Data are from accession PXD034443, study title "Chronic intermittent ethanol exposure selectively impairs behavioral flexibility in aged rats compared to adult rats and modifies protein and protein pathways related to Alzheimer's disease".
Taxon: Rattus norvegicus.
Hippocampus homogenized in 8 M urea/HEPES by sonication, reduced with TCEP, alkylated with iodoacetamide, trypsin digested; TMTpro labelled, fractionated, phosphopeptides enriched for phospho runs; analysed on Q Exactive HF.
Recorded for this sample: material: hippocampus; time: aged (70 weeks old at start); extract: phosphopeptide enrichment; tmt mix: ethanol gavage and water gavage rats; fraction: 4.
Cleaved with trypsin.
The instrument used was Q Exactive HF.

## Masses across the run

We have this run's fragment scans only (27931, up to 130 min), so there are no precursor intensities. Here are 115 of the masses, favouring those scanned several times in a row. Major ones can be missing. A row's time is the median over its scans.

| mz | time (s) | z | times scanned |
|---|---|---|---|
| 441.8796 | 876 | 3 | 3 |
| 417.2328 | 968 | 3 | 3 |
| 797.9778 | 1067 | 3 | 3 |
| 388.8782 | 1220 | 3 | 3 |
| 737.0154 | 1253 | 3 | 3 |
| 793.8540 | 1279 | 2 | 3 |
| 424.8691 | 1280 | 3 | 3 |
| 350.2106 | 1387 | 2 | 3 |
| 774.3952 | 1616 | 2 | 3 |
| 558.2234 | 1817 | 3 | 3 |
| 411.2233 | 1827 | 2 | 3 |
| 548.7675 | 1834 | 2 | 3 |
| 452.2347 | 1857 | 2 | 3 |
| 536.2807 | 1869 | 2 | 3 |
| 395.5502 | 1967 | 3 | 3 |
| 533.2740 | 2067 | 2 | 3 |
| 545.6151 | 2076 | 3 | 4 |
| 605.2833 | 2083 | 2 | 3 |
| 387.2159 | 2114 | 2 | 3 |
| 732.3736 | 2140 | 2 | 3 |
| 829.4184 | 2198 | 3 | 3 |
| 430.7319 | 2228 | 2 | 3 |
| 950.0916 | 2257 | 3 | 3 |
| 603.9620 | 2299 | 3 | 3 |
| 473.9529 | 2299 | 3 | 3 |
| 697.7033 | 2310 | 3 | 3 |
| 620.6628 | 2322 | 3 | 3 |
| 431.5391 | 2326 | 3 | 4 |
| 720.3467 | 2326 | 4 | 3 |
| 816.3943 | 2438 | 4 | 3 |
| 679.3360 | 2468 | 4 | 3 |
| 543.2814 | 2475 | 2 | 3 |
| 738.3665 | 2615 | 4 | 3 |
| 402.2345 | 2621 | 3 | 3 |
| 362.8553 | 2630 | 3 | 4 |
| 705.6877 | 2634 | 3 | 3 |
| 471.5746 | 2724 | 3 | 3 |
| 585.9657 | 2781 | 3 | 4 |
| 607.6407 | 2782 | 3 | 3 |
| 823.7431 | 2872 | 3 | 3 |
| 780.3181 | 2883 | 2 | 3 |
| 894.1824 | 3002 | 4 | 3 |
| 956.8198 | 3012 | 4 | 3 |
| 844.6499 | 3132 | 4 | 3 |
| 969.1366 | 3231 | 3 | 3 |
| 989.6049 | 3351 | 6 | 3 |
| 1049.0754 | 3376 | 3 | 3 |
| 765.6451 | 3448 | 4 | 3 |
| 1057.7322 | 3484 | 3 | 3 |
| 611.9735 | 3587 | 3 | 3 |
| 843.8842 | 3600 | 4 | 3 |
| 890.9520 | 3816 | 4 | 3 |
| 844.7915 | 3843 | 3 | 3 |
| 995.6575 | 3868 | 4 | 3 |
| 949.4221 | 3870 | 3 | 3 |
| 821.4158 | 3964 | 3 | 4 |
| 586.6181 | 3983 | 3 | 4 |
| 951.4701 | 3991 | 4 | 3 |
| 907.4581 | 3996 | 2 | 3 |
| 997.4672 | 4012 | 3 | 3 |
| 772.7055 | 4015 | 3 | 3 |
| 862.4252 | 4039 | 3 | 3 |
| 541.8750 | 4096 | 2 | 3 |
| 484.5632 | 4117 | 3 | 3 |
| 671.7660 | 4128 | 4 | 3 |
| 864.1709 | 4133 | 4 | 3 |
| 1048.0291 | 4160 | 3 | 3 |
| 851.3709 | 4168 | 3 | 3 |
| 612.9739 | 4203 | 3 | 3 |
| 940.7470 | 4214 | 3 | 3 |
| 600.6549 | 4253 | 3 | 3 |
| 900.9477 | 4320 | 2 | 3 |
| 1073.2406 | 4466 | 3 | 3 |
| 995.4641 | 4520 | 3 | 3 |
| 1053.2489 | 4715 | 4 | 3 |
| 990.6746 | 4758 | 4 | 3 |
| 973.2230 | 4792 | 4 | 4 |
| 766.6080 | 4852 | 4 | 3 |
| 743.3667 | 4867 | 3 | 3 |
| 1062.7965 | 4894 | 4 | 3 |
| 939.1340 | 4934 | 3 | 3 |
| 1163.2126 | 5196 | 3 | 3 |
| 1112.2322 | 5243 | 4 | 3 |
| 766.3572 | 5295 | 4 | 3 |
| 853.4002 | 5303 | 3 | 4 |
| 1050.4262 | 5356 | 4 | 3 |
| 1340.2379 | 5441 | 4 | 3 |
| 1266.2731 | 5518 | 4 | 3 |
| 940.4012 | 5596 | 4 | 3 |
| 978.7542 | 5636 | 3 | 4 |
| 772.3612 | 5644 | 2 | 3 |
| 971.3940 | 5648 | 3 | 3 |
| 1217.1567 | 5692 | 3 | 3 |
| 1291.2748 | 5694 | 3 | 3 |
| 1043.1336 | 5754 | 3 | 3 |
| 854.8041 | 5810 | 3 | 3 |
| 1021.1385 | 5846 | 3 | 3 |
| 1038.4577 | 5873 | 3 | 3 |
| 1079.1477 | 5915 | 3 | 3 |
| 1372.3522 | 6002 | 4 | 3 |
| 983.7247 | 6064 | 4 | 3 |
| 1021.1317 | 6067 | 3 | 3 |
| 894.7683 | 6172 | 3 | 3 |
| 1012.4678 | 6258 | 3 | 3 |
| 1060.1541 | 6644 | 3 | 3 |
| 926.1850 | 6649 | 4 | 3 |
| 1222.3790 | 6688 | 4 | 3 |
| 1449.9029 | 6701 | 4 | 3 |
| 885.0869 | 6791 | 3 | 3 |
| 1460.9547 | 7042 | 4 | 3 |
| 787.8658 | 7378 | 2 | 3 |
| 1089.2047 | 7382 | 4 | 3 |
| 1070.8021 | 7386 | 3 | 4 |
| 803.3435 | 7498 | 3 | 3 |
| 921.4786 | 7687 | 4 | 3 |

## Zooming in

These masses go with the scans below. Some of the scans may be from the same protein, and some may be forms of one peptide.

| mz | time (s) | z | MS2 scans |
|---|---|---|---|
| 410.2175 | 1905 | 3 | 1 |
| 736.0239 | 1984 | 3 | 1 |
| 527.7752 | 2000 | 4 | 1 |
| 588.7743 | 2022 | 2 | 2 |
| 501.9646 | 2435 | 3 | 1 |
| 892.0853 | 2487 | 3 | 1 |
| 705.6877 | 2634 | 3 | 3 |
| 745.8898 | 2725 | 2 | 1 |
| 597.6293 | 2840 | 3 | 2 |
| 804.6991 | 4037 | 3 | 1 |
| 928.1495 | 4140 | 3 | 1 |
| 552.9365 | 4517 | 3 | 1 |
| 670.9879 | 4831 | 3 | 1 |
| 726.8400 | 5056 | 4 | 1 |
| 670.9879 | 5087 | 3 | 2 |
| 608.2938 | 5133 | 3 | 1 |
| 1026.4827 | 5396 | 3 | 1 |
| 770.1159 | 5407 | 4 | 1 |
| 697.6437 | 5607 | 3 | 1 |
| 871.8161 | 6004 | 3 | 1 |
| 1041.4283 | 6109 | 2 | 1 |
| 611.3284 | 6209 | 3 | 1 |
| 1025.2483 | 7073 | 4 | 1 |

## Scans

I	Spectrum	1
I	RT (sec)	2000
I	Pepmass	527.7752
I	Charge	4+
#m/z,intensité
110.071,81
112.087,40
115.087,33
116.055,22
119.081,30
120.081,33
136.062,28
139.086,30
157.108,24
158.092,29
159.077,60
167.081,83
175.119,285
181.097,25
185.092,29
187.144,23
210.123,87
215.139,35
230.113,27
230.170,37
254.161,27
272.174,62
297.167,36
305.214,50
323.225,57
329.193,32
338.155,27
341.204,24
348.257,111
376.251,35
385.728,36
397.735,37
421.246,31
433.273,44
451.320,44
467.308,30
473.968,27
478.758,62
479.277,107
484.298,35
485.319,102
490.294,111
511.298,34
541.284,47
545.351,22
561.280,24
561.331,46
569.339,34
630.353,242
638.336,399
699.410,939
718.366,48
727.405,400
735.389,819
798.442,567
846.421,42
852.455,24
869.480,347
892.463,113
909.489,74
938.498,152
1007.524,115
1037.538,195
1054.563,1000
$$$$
Possible identities:
  [TMTpro]-AGGAS[Dehydrated]PAASSTTQPPTQHR, probability 0.85
  another sequence or form, probability 0.15
Protein: Interferon regulatory factor 2 binding protein 1 (Irf2bp1, D4AAZ8)
Fragment annotation: 110.071 immonium H, 112.087 immonium R-NH3, 139.086 int S[Dehydrated]P-CO, 157.108 y1-H2O, 158.092 y1-NH3, 159.077 int AS, 167.081 int S[Dehydrated]P, 175.119 y1, 181.097 y4^3+, 230.113 int TQ, 305.214 intact tag, 348.257 a1, 376.251 b1, 433.273 b2, 490.294 b3, 541.284 y4, 561.280 int PPTQH, 561.331 b4, 630.353 b5, 638.336 y5, 699.410 a6, 718.366 y6-NH3, 727.405 b6, 735.389 y6, 798.442 b7, 846.421 y7-NH3, 869.480 b8, 938.498 b9-H2O

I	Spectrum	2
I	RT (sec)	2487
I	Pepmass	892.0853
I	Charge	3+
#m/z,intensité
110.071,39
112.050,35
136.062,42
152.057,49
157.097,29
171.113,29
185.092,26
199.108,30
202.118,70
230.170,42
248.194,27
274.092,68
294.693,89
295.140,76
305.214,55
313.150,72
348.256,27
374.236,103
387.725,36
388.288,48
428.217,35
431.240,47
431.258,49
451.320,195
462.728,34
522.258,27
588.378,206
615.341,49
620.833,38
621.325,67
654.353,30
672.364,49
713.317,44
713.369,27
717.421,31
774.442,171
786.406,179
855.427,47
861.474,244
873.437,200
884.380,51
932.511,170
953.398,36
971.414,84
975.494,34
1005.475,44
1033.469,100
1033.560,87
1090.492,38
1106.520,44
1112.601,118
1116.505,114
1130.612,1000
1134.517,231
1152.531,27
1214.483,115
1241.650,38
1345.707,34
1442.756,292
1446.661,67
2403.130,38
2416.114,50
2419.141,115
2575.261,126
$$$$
Possible identities:
  [TMTpro]-S[Phospho]GPSGNSC[Carbamidomethyl]TPSQPTASGEHK[TMTpro], probability 0.85
  [TMTpro]-SGPS[Phospho]GNSC[Carbamidomethyl]TPSQPTASGEHK[TMTpro], probability 0.10
Protein: Phosphatidylinositol 4-phosphate 5-kinase type-1 alpha (Pip5k1a, D3ZSI8)
Fragment annotation, taking the likeliest candidate: 110.071 immonium H, 157.097 int PS-CO, 171.113 int TP-CO, 185.092 int PS, 199.108 int TP, 294.693 y2^2+, 295.140 int PSQ-H2O, 305.214 intact tag, 313.150 int PSQ, 387.725 y4^2+, 431.240 y5^2+, 431.258 b2-H3PO4, 451.320 y1, 588.378 y2, 615.341 b4-H3PO4, 620.833 y9-H2O^2+, 621.325 y9-NH3^2+, 672.364 b5-H3PO4, 713.317 b4, 713.369 y11-NH3^2+, 717.421 y3, 774.442 y4, 786.406 b6-H3PO4, 861.474 y5, 873.437 b7-H3PO4, 884.380 b6, 932.511 y6, 953.398 b7-H2O, 971.414 b7, 1033.469 b8-H3PO4, 1033.560 y7, 1112.601 y8-H2O, 1130.612 y8, 1134.517 b9-H3PO4, 1214.483 b9-H2O, 1241.650 y9-NH3, 1345.707 y10, 1442.756 y11, 1446.661 b12-H3PO4

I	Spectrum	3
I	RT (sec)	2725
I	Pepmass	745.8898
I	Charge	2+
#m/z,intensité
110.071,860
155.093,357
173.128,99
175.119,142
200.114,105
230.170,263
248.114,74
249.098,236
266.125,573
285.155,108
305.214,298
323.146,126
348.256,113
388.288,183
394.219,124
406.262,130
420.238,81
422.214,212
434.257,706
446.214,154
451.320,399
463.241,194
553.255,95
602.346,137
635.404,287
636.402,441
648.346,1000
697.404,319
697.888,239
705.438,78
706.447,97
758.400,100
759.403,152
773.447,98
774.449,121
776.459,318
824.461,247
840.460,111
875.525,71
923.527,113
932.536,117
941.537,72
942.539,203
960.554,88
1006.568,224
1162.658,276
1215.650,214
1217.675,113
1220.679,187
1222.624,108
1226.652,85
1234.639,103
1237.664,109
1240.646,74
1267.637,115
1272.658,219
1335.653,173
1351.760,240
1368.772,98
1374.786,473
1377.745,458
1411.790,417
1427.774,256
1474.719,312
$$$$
Possible identities:
  [TMTpro]-EPASS[Phospho]PSK[TMTpro], probability 0.70
  [TMTpro]-EPAS[Phospho]SPSK[TMTpro], probability 0.20
Protein: Nuclear receptor co-repressor 2 (Ncor2, A0A0G2JU91)
Fragment annotation, taking the likeliest candidate: 305.214 intact tag, 406.262 a1, 434.257 b1, 451.320 y1, 602.346 b3, 635.404 y3, 758.400 b5-H3PO4

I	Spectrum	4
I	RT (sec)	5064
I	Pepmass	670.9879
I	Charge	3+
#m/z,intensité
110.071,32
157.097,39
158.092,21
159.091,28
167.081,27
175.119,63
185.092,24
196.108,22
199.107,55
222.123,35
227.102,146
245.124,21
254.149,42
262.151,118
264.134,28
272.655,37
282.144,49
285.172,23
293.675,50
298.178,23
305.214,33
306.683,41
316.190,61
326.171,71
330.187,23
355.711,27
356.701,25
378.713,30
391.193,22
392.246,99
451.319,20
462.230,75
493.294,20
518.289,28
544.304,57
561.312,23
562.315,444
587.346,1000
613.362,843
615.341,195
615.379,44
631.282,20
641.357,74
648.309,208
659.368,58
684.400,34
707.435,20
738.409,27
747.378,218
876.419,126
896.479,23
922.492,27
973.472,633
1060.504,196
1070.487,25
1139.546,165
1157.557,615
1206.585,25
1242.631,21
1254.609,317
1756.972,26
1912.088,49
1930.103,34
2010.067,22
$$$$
Possible identities:
  [TMTpro]-STS[Phospho]PPPSPEVWAESR, probability 0.99
Protein: Dematin actin binding protein (Dmtn, A0A8I6AT61)
Fragment annotation: 157.097 int PS-CO, 158.092 y1-NH3, 159.091 immonium W, 167.081 int PS-H2O, 175.119 y1, 185.092 int PS, 199.107 int PE-CO, 227.102 int PE, 245.124 y2-NH3, 262.151 y2, 264.134 int PPS-H2O, 282.144 int PPS, 305.214 intact tag, 326.171 int PEV, 391.193 y3, 392.246 b1, 462.230 y4, 493.294 b2, 562.315 b3-H3PO4, 631.282 y5-NH3, 648.309 y5, 659.368 b4-H3PO4, 747.378 y6, 876.419 y7, 973.472 y8, 1060.504 y9, 1139.546 y10-H2O, 1157.557 y10, 1254.609 y11

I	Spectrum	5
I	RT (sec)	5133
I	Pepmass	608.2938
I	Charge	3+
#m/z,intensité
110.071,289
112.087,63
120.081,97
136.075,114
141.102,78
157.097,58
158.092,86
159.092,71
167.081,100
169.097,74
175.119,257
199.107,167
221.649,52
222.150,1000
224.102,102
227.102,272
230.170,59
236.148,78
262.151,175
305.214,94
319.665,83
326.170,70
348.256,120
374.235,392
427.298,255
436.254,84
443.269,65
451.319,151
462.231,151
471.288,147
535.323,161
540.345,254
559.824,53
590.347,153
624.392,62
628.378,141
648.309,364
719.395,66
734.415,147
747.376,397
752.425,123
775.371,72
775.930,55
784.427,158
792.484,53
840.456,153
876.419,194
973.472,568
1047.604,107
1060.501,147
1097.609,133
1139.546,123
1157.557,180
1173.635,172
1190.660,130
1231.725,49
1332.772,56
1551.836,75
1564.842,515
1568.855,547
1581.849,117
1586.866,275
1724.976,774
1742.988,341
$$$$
Against scan 4, the neutral mass is about 188.08 Da lighter. Shared peaks include that scan's y2, y4, y5, y6, y7, y8, y9 and y10.
Possible identities:
  [TMTpro]-S[Phospho]PPPSPEVWAESR, probability 0.99
Protein: Dematin actin binding protein (Dmtn, A0A8I6AT61)
Fragment annotation: 112.087 immonium R-NH3, 158.092 y1-NH3, 159.092 immonium W, 175.119 y1, 262.151 y2, 305.214 intact tag, 326.170 int PEV, 462.231 y4, 471.288 b2-H3PO4, 648.309 y5, 747.376 y6, 752.425 b5-H3PO4, 876.419 y7, 973.472 y8, 1060.501 y9, 1139.546 y10-H2O, 1157.557 y10

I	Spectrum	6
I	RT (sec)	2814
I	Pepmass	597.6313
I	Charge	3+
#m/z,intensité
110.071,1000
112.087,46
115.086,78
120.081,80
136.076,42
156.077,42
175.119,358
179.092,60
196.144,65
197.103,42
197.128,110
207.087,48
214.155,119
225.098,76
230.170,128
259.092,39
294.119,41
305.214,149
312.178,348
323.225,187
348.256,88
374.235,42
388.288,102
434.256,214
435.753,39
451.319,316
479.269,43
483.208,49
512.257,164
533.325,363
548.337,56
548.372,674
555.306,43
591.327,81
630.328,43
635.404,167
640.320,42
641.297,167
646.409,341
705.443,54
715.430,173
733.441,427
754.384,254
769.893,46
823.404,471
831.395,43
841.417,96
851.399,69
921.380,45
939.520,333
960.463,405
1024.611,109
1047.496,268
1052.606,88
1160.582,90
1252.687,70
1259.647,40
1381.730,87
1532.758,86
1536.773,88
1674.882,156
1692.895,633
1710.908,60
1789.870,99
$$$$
Possible identities:
  [TMTpro]-EVLSHS[Phospho]LEAEHR, probability 0.99
Protein: Vasculin-like protein 1 (Gpbp1l1, Q3KR53)
Fragment annotation: 110.071 immonium H, 112.087 immonium R-NH3, 175.119 y1, 197.103 int SH-CO, 207.087 int SH-H2O, 225.098 int SH, 305.214 intact tag, 312.178 y2, 434.256 b1, 435.753 b5^2+, 512.257 y4, 533.325 b2, 591.327 b8-H3PO4^2+, 630.328 y11-H3PO4^2+, 640.320 b8^2+, 641.297 y5, 646.409 b3, 705.443 a4, 715.430 b4-H2O, 733.441 b4, 754.384 y6, 823.404 y7-H3PO4, 921.380 y7, 939.520 b6-H3PO4, 960.463 y8-H3PO4, 1047.496 y9-H3PO4, 1052.606 b7-H3PO4, 1160.582 y10-H3PO4, 1252.687 b9-H3PO4, 1259.647 y11-H3PO4, 1381.730 b10-H3PO4

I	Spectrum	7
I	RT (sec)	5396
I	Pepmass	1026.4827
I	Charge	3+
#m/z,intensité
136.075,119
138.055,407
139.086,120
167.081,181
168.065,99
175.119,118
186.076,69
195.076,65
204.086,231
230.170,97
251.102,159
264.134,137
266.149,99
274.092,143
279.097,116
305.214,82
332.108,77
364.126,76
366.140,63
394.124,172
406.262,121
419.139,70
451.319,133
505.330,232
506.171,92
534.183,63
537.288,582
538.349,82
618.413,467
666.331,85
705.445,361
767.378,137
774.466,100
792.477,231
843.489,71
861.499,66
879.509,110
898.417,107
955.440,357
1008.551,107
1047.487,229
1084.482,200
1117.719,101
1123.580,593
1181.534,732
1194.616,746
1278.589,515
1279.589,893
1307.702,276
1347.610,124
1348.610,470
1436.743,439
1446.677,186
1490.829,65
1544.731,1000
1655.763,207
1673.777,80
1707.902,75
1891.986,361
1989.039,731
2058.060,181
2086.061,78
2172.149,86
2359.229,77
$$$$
Possible identities:
  [TMTpro]-TVLSSSEDAIEPVS[Phospho]PPEGMTEPGHAR, probability 0.99
Protein: Nuclear receptor co-repressor 2 (Ncor2, A0A0G2JU91)
Fragment annotation: 175.119 y1, 305.214 intact tag, 332.108 int SED, 364.126 int PVS[Phospho], 406.262 b1, 419.139 int SSED, 505.330 b2, 537.288 y5, 618.413 b3, 666.331 y6, 705.445 b4, 767.378 y7, 774.466 b5-H2O, 792.477 b5, 861.499 b6-H2O, 879.509 b6, 898.417 y8, 955.440 y9, 1008.551 b7, 1084.482 y10, 1123.580 b8, 1181.534 y11, 1194.616 b9, 1278.589 y12, 1307.702 b10, 1347.610 y13-H3PO4, 1436.743 b11, 1446.677 y14-H3PO4

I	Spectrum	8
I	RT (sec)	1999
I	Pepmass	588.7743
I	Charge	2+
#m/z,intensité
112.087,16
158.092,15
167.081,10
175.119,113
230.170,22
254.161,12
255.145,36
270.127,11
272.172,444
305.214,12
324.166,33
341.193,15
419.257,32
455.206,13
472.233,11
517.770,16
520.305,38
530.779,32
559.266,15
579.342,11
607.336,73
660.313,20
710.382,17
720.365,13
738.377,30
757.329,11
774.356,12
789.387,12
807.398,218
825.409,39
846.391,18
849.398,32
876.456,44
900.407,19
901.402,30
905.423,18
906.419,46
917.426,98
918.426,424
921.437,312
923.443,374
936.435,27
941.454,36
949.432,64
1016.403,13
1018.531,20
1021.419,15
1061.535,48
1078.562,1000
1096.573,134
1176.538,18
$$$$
Possible identities:
  [TMTpro]-NTSMS[Phospho]PR, probability 0.99
Protein: Ubiquitin-conjugating enzyme E2, J1 (Ube2j1, A0A8I6A9S4)
Fragment annotation: 112.087 immonium R-NH3, 158.092 y1-NH3, 175.119 y1, 254.161 y2-H2O, 255.145 y2-NH3, 272.172 y2, 305.214 intact tag, 341.193 y3-H3PO4, 419.257 b1, 472.233 y4-H3PO4, 520.305 b2, 559.266 y5-H3PO4, 579.342 a3, 607.336 b3, 660.313 y6-H3PO4, 710.382 a4, 720.365 b4-H2O, 738.377 b4, 807.398 b5-H3PO4, 1176.538 parent

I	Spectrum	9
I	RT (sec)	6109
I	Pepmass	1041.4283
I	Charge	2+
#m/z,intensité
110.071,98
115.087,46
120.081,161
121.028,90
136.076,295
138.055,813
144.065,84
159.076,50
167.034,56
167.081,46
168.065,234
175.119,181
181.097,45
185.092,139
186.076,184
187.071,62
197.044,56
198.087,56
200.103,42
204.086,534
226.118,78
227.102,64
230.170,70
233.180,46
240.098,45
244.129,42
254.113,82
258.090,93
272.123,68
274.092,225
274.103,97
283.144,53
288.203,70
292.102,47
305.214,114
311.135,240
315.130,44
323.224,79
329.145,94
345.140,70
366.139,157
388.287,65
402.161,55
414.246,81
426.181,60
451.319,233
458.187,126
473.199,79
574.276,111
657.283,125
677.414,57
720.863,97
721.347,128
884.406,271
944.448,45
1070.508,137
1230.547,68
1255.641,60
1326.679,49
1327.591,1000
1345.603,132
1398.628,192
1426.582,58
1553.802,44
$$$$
Possible identities:
  [Acetyl]-AASGEQAPC[Carbamidomethyl]SVYFC[Carbamidomethyl]GS[Phospho]IR, probability 0.99
Protein: 5-hydroxymethyl-dUMP N-hydrolase (Dnph1, O35820)
Fragment annotation: 120.081 immonium F, 136.076 immonium Y, 159.076 int AS, 167.081 b2-H2O, 175.119 y1, 185.092 b2, 187.071 int GE, 200.103 int QA, 244.129 a3, 254.113 b3-H2O, 258.090 int PC[Carbamidomethyl], 272.123 b3, 274.103 int SGE, 288.203 y2, 311.135 b4-H2O, 315.130 int GEQ, 329.145 b4, 345.140 int ASGE, 402.161 int SGEQ, 414.246 y4-H3PO4, 458.187 b5, 574.276 y5-H3PO4, 657.283 b7, 721.347 y6-H3PO4, 884.406 y7-H3PO4, 1070.508 y9-H3PO4, 1230.547 y10-H3PO4, 1327.591 y11-H3PO4, 1398.628 y12-H3PO4

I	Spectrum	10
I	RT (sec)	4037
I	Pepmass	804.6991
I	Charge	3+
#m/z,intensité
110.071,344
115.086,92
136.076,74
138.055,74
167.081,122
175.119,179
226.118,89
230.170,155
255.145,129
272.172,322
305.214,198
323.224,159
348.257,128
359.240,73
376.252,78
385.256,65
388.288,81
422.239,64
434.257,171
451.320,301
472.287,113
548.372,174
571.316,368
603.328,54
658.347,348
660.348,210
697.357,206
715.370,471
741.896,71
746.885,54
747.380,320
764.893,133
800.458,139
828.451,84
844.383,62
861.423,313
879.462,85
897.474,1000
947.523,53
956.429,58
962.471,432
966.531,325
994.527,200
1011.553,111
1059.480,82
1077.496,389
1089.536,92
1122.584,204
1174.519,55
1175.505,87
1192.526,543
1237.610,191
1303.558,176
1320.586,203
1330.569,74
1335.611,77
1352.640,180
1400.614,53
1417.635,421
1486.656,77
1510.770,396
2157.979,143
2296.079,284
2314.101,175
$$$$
Possible identities:
  [TMTpro]-EHSGLS[Phospho]PQDDTNSGMSIPR, probability 0.99
Protein: Nuclear receptor coactivator (Ncoa1, A0A8I6GLM3)
Fragment annotation: 110.071 immonium H, 175.119 y1, 226.118 int PQ, 255.145 y2-NH3, 272.172 y2, 305.214 intact tag, 385.256 y3, 434.257 b1, 472.287 y4, 571.316 b2, 603.328 y5, 658.347 b3, 660.348 y6, 697.357 b4-H2O, 715.370 b4, 747.380 y7, 800.458 a5, 828.451 b5, 861.423 y8, 897.474 b6-H3PO4, 962.471 y9, 994.527 b7-H3PO4, 1059.480 y10-H2O, 1077.496 y10, 1122.584 b8-H3PO4, 1174.519 y11-H2O, 1175.505 y11-NH3, 1192.526 y11, 1237.610 b9-H3PO4, 1303.558 y12-NH3, 1320.586 y12, 1352.640 b10-H3PO4, 1400.614 y13-NH3, 1417.635 y13, 1486.656 y14-H3PO4

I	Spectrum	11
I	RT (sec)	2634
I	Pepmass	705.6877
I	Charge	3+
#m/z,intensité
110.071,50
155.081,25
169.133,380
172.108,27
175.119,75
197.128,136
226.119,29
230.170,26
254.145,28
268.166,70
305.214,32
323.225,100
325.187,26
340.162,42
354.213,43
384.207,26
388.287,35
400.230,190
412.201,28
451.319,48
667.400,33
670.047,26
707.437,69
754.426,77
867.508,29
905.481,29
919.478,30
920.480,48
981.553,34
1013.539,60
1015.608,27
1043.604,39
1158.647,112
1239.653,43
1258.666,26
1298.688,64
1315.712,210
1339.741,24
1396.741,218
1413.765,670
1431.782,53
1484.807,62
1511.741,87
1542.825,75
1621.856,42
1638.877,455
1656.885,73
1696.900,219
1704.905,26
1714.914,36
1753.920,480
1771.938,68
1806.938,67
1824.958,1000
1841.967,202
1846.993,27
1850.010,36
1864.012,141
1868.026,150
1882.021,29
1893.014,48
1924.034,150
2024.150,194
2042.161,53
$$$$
Possible identities: unidentified

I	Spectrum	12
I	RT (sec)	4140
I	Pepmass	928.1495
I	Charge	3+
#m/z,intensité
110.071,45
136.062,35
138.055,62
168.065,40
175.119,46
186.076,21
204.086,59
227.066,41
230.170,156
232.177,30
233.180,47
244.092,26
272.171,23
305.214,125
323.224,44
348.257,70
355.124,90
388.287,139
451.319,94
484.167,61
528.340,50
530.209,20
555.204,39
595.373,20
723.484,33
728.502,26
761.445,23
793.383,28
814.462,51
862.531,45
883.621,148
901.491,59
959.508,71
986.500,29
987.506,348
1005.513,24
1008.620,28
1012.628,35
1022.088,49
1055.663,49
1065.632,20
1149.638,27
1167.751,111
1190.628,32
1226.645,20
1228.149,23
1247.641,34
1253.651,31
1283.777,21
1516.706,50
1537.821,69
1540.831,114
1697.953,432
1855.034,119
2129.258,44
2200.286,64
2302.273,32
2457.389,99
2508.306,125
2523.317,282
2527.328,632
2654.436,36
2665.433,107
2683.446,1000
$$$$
Possible identities:
  [Acetyl]-S[Phospho]DQEAK[TMTpro]PSTEDLGDK[TMTpro]K[TMTpro], probability 0.99
Protein: Small ubiquitin-related modifier 1 (Sumo1, Q5I0H3)
Fragment annotation: 227.066 b2-H3PO4, 305.214 intact tag, 355.124 b3-H3PO4, 451.319 y1, 484.167 b4-H3PO4, 528.340 y4^2+, 530.209 int PSTED, 555.204 b5-H3PO4, 761.445 int QEAK[TMTpro], 883.621 y2, 987.506 b6-H3PO4, 1055.663 y4, 1065.632 y11^2+, 1283.777 y6, 1516.706 b11-H3PO4, 1697.953 y10

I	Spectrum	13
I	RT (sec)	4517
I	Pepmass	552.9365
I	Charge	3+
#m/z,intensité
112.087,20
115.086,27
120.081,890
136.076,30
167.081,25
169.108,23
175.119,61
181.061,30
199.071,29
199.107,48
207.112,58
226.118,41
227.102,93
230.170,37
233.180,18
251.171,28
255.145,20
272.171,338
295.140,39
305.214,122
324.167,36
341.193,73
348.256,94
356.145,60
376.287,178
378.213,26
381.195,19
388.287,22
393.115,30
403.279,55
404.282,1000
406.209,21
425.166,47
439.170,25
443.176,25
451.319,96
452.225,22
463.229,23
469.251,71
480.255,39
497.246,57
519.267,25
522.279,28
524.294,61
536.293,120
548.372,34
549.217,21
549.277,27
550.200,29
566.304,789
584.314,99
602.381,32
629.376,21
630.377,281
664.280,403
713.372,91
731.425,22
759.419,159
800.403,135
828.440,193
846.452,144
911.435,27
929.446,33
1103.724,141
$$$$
Possible identities:
  [TMTpro]-VPEESFPQS[Phospho]PR, probability 0.99
Protein: BCLAF1 and THRAP3 family member 3 (Bclaf3, B2GUW9)
Fragment annotation: 112.087 immonium R-NH3, 120.081 immonium F, 175.119 y1, 199.107 int PE-CO, 226.118 int PQ, 227.102 int PE, 255.145 y2-NH3, 272.171 y2, 305.214 intact tag, 341.193 y3-H3PO4, 356.145 int PEE, 376.287 a1, 393.115 int PQS[Phospho], 404.282 b1, 439.170 y3, 443.176 int PEES, 469.251 y4-H3PO4, 549.217 y4-H2O, 550.200 y4-NH3, 566.304 y5-H3PO4, 602.381 a3, 630.377 b3, 664.280 y5, 713.372 y6-H3PO4, 731.425 a4, 759.419 b4, 800.403 y7-H3PO4, 828.440 b5-H2O, 846.452 b5, 929.446 y8-H3PO4

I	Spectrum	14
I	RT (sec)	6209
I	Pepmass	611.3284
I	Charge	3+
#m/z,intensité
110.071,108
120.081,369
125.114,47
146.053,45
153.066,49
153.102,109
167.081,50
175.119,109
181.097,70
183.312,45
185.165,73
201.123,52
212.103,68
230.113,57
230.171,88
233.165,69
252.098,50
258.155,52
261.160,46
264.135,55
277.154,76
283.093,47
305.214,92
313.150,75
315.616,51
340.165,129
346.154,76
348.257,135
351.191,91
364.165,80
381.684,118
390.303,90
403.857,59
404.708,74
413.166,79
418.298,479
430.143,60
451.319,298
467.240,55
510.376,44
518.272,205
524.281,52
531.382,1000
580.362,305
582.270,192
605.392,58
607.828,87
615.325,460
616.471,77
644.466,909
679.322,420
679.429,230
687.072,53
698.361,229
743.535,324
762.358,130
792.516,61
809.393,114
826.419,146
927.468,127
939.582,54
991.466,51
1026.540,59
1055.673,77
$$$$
Possible identities:
  [TMTpro]-ILIVTQT[Phospho]PPYM[Oxidation]R, probability 0.98
Protein: La ribonucleoprotein 1, translational regulator (Larp1, A0A8I6GJC3)
Fragment annotation: 153.066 y2-NH3^2+, 175.119 y1, 201.123 int VT, 212.103 int TQ-H2O, 230.113 int TQ, 258.155 y2-CH4SO, 305.214 intact tag, 340.165 y5^2+, 381.684 y6-H3PO4^2+, 390.303 a1, 418.298 b1, 518.272 y4-CH4SO, 531.382 b2, 582.270 y4, 615.325 y5-CH4SO, 616.471 a3, 644.466 b3, 679.322 y5, 743.535 b4, 762.358 y6-H3PO4, 991.466 y8-H3PO4, 1055.673 b7-H3PO4

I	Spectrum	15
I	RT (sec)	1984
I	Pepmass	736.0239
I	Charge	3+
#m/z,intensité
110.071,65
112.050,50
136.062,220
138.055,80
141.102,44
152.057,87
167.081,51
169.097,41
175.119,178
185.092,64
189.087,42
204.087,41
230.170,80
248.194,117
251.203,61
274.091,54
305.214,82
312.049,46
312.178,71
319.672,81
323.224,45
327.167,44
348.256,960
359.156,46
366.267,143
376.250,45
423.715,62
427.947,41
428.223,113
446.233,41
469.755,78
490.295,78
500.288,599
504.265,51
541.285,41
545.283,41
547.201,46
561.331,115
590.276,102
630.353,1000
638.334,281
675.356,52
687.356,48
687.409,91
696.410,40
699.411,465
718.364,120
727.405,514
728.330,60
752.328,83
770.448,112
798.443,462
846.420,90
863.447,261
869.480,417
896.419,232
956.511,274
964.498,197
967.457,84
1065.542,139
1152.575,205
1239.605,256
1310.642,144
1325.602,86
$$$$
Relative to scan 1, this peptide measures about 97.98 Da heavier. Recurring here: that scan's b1, b3, b4, y1, y4 and y5. Moved by the same mass: scan 1's b5 to 728.330, b7 to 896.419, b8 to 967.457.
Possible identities:
  [TMTpro]-AGGAS[Phospho]PAASSTTQPPTQHR, probability 0.99
Protein: Interferon regulatory factor 2 binding protein 1 (Irf2bp1, D4AAZ8)
Fragment annotation: 110.071 immonium H, 141.102 int PA-CO, 169.097 int PA, 175.119 y1, 189.087 int ST, 305.214 intact tag, 312.178 y2, 319.672 y5^2+, 327.167 int TQP, 348.256 a1, 376.250 b1, 423.715 y7-NH3^2+, 490.295 b3, 541.285 y4, 561.331 b4, 630.353 b5-H3PO4, 638.334 y5, 718.364 y6-NH3, 727.405 b6-H3PO4, 728.330 b5, 798.443 b7-H3PO4, 846.420 y7-NH3, 863.447 y7, 869.480 b8-H3PO4, 896.419 b7, 956.511 b9-H3PO4, 964.498 y8, 967.457 b8, 1065.542 y9, 1152.575 y10, 1239.605 y11, 1310.642 y12, 1325.602 b12-H2O

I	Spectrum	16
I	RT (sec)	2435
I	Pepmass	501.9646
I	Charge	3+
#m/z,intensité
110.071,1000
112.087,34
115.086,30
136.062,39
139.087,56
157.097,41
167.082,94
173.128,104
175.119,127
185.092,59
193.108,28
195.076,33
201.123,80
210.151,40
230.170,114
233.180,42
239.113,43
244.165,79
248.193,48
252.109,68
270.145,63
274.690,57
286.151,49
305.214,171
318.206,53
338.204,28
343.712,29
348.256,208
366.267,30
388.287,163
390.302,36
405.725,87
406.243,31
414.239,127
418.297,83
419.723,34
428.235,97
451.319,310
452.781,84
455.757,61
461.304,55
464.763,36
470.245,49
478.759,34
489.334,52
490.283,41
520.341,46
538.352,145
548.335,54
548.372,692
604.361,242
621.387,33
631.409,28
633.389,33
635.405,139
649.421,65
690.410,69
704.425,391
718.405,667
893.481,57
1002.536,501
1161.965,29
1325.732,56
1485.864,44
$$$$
Possible identities:
  [TMTpro]-IADNHTPK[TMTpro], probability 0.99
Protein: Small ubiquitin-related modifier 1 (Sumo1, Q5I0H3)
Fragment annotation: 110.071 immonium H, 239.113 int HT, 252.109 int NH, 274.690 y2^2+, 305.214 intact tag, 390.302 a1, 418.297 b1, 419.723 b5-NH3^2+, 428.235 b5^2+, 451.319 y1, 470.245 b6-NH3^2+, 478.759 b6^2+, 489.334 b2, 548.372 y2, 604.361 b3, 631.409 y3-H2O, 649.421 y3, 690.410 a4, 718.405 b4

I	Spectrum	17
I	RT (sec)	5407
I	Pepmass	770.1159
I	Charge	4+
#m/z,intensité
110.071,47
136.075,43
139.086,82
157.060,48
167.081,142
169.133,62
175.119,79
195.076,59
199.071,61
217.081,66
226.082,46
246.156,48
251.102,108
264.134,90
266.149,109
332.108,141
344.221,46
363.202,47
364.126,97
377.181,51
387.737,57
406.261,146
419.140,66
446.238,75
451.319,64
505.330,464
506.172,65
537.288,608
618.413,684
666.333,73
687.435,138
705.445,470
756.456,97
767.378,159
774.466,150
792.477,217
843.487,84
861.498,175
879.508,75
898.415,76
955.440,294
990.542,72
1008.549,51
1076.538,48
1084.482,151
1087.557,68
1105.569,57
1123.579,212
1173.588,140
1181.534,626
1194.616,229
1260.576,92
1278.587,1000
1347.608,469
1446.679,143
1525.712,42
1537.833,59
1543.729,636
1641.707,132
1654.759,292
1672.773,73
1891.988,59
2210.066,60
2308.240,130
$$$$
The same neutral mass as scan 7, at another charge and at about the same time. Recurring here: that scan's y5, y6, y7, y8, y9, y10, y11 and y12.
Possible identities:
  [TMTpro]-TVLSSSEDAIEPVS[Phospho]PPEGMTEPGHAR, probability 0.99
Protein: Nuclear receptor co-repressor 2 (Ncor2, A0A0G2JU91)
Fragment annotation: 110.071 immonium H, 175.119 y1, 199.071 int SE-H2O, 217.081 int SE, 246.156 y2, 332.108 int SED, 364.126 int PVS[Phospho], 406.261 b1, 419.140 int SSED, 505.330 b2, 537.288 y5, 618.413 b3, 666.333 y6, 687.435 b4-H2O, 705.445 b4, 767.378 y7, 774.466 b5-H2O, 792.477 b5, 861.498 b6-H2O, 879.508 b6, 898.415 y8, 955.440 y9, 990.542 b7-H2O, 1008.549 b7, 1084.482 y10, 1105.569 b8-H2O, 1123.579 b8, 1181.534 y11, 1194.616 b9, 1260.576 y12-H2O, 1278.587 y12, 1347.608 y13-H3PO4, 1446.679 y14-H3PO4, 1543.729 y15-H3PO4, 1641.707 y15, 1672.773 y16-H3PO4

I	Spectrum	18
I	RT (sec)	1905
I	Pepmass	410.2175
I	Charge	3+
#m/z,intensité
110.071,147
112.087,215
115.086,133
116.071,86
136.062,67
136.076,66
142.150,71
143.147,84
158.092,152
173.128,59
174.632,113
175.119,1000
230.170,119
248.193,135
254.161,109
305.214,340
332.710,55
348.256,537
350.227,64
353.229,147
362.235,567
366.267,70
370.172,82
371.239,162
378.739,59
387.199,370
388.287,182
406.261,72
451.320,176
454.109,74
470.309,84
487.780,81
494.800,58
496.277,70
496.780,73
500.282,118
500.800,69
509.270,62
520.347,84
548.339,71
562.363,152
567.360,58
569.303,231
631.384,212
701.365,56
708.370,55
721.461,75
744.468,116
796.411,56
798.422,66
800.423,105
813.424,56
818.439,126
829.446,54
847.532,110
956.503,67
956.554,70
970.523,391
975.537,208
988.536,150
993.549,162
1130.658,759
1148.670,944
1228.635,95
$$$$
Possible identities:
  [TMTpro]-TRS[Phospho]LPDR, probability 0.99
Protein: Dematin actin binding protein (Dmtn, A0A8I6AT61)
Fragment annotation: 112.087 immonium R-NH3, 158.092 y1-NH3, 175.119 y1, 305.214 intact tag, 370.172 y3-NH3, 387.199 y3, 406.261 b1, 500.282 y4, 562.363 b2, 569.303 y5-H3PO4, 631.384 b3-H3PO4, 701.365 a3, 744.468 b4-H3PO4, 956.554 b6-H3PO4, 1228.635 parent

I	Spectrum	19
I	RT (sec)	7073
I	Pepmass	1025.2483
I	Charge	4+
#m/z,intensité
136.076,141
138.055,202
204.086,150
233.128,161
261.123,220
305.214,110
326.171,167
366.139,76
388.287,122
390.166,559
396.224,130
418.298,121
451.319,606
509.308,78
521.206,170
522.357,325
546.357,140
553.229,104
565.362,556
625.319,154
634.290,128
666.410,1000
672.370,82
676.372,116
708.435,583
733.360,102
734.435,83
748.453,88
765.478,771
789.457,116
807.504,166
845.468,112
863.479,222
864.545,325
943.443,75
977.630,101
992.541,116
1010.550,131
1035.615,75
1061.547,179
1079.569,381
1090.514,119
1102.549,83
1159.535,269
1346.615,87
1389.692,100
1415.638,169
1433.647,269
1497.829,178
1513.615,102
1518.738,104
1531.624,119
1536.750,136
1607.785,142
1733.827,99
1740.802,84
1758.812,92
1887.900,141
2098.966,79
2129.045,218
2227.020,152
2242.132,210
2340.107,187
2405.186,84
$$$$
Possible identities:
  [TMTpro]-LQSTEFS[Phospho]PSGSEAGS[Phospho]PGLQIYPYEMLVVTNK[TMTpro], probability 0.80
  [TMTpro]-LQS[Phospho]TEFSPSGSEAGS[Phospho]PGLQIYPYEMLVVTNK[TMTpro], probability 0.10
Protein: a variant or close relative of Dematin actin binding protein (Dmtn, A0A8I6AT61)
Fragment annotation, taking the likeliest candidate: 136.076 immonium Y, 233.128 int YP-CO, 261.123 int YP, 305.214 intact tag, 390.166 int PYE, 396.224 int PGLQ, 418.298 b1, 451.319 y1, 509.308 int PGLQI, 521.206 int PYEM, 546.357 b2, 553.229 int YPYE, 565.362 y2, 634.290 int PYEML, 666.410 y3, 672.370 int PGLQIY, 733.360 int PYEMLV, 734.435 b4, 748.453 y4-NH3, 765.478 y4, 845.468 b5-H2O, 863.479 b5, 864.545 y5, 977.630 y6, 992.541 b6-H2O, 1010.550 b6, 1079.569 b7-H3PO4, 1159.535 b7-H2O, 1497.829 y10, 1536.750 b12-H3PO4, 1607.785 b13-H3PO4, 2098.966 b18-H3PO4, 2227.020 b19-H3PO4, 2340.107 b20-H3PO4

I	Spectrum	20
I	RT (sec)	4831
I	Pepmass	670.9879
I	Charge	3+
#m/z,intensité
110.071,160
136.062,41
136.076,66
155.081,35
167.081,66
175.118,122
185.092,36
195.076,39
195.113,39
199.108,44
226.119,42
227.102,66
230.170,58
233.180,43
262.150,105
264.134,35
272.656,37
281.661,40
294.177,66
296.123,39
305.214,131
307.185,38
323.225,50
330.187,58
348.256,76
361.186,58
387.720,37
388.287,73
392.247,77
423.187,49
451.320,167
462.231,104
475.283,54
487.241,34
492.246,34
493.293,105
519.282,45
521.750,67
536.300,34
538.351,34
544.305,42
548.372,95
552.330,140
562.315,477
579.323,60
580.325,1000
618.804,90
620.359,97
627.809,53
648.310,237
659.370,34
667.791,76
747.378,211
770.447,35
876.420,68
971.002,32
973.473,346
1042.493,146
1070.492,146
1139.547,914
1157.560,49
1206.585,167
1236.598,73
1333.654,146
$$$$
Same precursor as scan 4, but 4 min earlier. A modification may sit on another residue here, which would move the fragments between the two sites. Recurring here: that scan's b2, y1, y2, y4, y5, y6, y7 and y8.
Possible identities:
  [TMTpro]-STSPPPS[Phospho]PEVWAESR, probability 0.99
Protein: Dematin actin binding protein (Dmtn, A0A8I6AT61)
Fragment annotation: 167.081 int SP-H2O, 175.118 y1, 185.092 int SP, 195.113 int PP, 199.108 int PE-CO, 227.102 int PE, 262.150 y2, 305.214 intact tag, 392.247 b1, 462.231 y4, 475.283 b2-H2O, 487.241 y8^2+, 493.293 b2, 521.750 y9-H3PO4^2+, 552.330 a3, 562.315 b3-H2O, 580.325 b3, 618.804 y11-H3PO4^2+, 648.310 y5, 659.370 b4-H2O, 667.791 y11^2+, 747.378 y6, 876.420 y7, 973.473 y8, 1042.493 y9-H3PO4, 1139.547 y10-H3PO4, 1236.598 y11-H3PO4, 1333.654 y12-H3PO4

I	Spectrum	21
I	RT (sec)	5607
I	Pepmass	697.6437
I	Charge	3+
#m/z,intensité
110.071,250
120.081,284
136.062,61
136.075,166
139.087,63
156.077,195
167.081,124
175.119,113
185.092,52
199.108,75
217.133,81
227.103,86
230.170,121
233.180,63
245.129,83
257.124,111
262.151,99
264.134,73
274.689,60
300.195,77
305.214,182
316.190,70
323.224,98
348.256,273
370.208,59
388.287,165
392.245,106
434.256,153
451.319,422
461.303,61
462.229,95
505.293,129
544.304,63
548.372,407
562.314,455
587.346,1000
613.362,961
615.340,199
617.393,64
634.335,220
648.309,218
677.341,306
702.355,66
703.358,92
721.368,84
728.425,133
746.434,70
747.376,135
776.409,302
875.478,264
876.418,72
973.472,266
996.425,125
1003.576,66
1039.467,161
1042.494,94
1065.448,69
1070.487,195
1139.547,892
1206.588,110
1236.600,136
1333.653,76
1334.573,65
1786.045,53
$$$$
Relative to scan 4, the neutral mass is about 79.97 Da heavier. The peaks in common include scan 4's b1, y1, y2, y4, y5, y6, y7 and y8. Moved by the same mass: that scan's y11 to 1334.573.
Possible identities:
  [TMTpro]-STS[Phospho]PPPS[Phospho]PEVWAESR, probability 0.90
  [TMTpro]-ST[Phospho]SPPPS[Phospho]PEVWAESR, probability 0.10
Protein: Dematin actin binding protein (Dmtn, A0A8I6AT61)
Fragment annotation, taking the likeliest candidate: 175.119 y1, 262.151 y2, 305.214 intact tag, 392.245 b1, 462.229 y4, 562.314 b3-H3PO4, 648.309 y5, 747.376 y6, 876.418 y7, 973.472 y8, 1042.494 y9-H3PO4, 1139.547 y10-H3PO4, 1236.600 y11-H3PO4, 1333.653 y12-H3PO4, 1334.573 y11

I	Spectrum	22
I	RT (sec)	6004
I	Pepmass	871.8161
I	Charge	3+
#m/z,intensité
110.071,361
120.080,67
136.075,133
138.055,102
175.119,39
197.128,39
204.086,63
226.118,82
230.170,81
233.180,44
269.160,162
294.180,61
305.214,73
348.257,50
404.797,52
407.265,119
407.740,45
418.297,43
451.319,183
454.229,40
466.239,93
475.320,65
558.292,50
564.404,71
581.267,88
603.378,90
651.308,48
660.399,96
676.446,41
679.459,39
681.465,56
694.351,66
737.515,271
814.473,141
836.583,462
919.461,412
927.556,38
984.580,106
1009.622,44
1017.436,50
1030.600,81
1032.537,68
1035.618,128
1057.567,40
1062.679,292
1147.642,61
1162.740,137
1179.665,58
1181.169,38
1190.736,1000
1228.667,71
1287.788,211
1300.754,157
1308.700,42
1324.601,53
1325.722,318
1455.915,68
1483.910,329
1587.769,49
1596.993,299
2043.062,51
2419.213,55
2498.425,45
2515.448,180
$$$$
Possible identities:
  [TMTpro]-K[TMTpro]VPEQPPVLPQLDS[Phospho]QHL, probability 0.99
Protein: Nucleobindin-1 (Nucb1, Q63083)
Fragment annotation: 110.071 immonium H, 197.128 int VP, 226.118 int QP, 269.160 y2, 294.180 int PPV, 305.214 intact tag, 407.265 int PPVL, 454.229 int VPEQ, 466.239 y4-H3PO4, 581.267 y5-H3PO4, 694.351 y6-H3PO4, 737.515 b1, 836.583 b2, 919.461 y8-H3PO4, 1017.436 y8, 1032.537 y9-H3PO4, 1062.679 b4, 1162.740 a5, 1190.736 b5, 1228.667 y11-H3PO4, 1287.788 b6, 1325.722 y12-H3PO4, 1455.915 a8, 1483.910 b8, 1596.993 b9

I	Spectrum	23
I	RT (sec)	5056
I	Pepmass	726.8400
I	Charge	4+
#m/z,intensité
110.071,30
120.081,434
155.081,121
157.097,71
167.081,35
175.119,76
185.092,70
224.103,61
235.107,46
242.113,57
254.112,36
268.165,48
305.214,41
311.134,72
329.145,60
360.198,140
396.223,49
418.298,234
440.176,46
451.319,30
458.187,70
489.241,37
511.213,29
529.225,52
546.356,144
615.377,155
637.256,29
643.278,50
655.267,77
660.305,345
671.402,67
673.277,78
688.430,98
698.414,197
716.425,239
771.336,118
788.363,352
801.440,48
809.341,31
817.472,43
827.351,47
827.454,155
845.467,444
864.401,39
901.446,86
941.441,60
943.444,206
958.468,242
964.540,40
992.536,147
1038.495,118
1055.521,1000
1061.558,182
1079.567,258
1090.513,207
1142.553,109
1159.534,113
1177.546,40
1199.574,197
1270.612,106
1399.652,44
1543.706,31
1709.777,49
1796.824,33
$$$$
Possible identities:
  [TMTpro]-LQS[Phospho]TEFSPSGSEAGSPGLQNGEGQR, probability 0.90
  [TMTpro]-LQST[Phospho]EFSPSGSEAGSPGLQNGEGQR, probability 0.10
Protein: Dematin actin binding protein (Dmtn, A0A8I6AT61)
Fragment annotation, taking the likeliest candidate: 120.081 immonium F, 155.081 int PG, 157.097 int SP-CO, 167.081 int SP-H2O, 175.119 y1, 185.092 int SP, 224.103 int PSG-H2O, 235.107 int FS, 242.113 int PSG, 268.165 int PGL, 305.214 intact tag, 329.145 int SPSG, 360.198 y3, 396.223 int PGLQ, 418.298 b1, 458.187 int PSGSE, 489.241 y4, 529.225 int PSGSEA, 546.356 b2, 615.377 b3-H3PO4, 643.278 y6-NH3, 660.305 y6, 716.425 b4-H3PO4, 771.336 y7-NH3, 788.363 y7, 845.467 b5-H3PO4, 864.401 y18^2+, 901.446 y8, 941.441 y9-NH3, 943.444 b5, 958.468 y9, 992.536 b6-H3PO4, 1038.495 y10-NH3, 1055.521 y10, 1079.567 b7-H3PO4, 1090.513 b6, 1142.553 y11, 1159.534 b7-H2O, 1177.546 b7, 1199.574 y12, 1270.612 y13, 1399.652 y14, 1543.706 y16, 1709.777 y18-H2O, 1796.824 y19-H2O

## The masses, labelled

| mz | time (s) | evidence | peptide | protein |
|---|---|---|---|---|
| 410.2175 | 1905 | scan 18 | [TMTpro]-TRS[Phospho]LPDR | Dmtn |
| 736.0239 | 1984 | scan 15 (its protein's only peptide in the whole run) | [TMTpro]-AGGAS[Phospho]PAASSTTQPPTQHR | Irf2bp1 (rests on one peptide) |
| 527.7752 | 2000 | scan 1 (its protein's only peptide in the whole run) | [TMTpro]-AGGAS[Dehydrated]PAASSTTQPPTQHR | Irf2bp1 (rests on one peptide) |
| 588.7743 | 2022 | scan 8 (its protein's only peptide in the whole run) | [TMTpro]-NTSMS[Phospho]PR | Ube2j1 (rests on one peptide) |
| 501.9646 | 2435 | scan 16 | [TMTpro]-IADNHTPK[TMTpro] | Sumo1 |
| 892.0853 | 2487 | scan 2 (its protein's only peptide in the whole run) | [TMTpro]-S[Phospho]GPSGNSC[Carbamidomethyl]TPSQPTASGEHK[TMTpro] (site uncertain) | Pip5k1a (rests on one peptide) |
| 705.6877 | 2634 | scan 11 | not assigned | - |
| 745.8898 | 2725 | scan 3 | [TMTpro]-EPASS[Phospho]PSK[TMTpro] (site uncertain) | Ncor2 |
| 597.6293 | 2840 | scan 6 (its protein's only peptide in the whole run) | [TMTpro]-EVLSHS[Phospho]LEAEHR | Gpbp1l1 (rests on one peptide) |
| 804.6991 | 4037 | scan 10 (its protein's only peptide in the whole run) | [TMTpro]-EHSGLS[Phospho]PQDDTNSGMSIPR | Ncoa1 (rests on one peptide) |
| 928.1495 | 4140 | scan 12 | [Acetyl]-S[Phospho]DQEAK[TMTpro]PSTEDLGDK[TMTpro]K[TMTpro] | Sumo1 |
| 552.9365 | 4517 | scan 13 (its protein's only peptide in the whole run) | [TMTpro]-VPEESFPQS[Phospho]PR | Bclaf3 (rests on one peptide) |
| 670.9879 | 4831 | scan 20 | [TMTpro]-STSPPPS[Phospho]PEVWAESR | Dmtn |
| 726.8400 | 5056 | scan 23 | [TMTpro]-LQS[Phospho]TEFSPSGSEAGSPGLQNGEGQR (site uncertain) | Dmtn |
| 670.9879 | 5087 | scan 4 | [TMTpro]-STS[Phospho]PPPSPEVWAESR | Dmtn |
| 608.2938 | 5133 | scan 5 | [TMTpro]-S[Phospho]PPPSPEVWAESR | Dmtn |
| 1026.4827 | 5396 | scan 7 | [TMTpro]-TVLSSSEDAIEPVS[Phospho]PPEGMTEPGHAR | Ncor2 |
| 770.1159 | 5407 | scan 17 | [TMTpro]-TVLSSSEDAIEPVS[Phospho]PPEGMTEPGHAR | Ncor2 |
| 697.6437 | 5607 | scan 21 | [TMTpro]-STS[Phospho]PPPS[Phospho]PEVWAESR (site uncertain) | Dmtn |
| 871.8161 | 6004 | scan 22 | [TMTpro]-K[TMTpro]VPEQPPVLPQLDS[Phospho]QHL | Nucb1 |
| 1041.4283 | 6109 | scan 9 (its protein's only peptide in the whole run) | [Acetyl]-AASGEQAPC[Carbamidomethyl]SVYFC[Carbamidomethyl]GS[Phospho]IR | Dnph1 (rests on one peptide) |
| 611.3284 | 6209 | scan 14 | [TMTpro]-ILIVTQT[Phospho]PPYM[Oxidation]R | Larp1 |
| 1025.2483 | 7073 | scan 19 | [TMTpro]-LQSTEFS[Phospho]PSGSEAGS[Phospho]PGLQIYPYEMLVVTNK[TMTpro] (site uncertain) | a variant or close relative of Dmtn |

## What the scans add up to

- Scans 3, 7 and 17: 2 peptides of Nuclear receptor co-repressor 2 (Ncor2, A0A0G2JU91). These scans cover residues 1962-1969 and 2242-2267 of its 2546 residues.
- Scans 4, 5, 18, 19, 20, 21 and 23: 5 peptides of Dematin actin binding protein (Dmtn, A0A8I6AT61) or of its close relatives.
- Scans 12 and 16: 2 peptides of Small ubiquitin-related modifier 1 (Sumo1, Q5I0H3). These scans cover residues 2-17 and 71-78 of its 101 residues.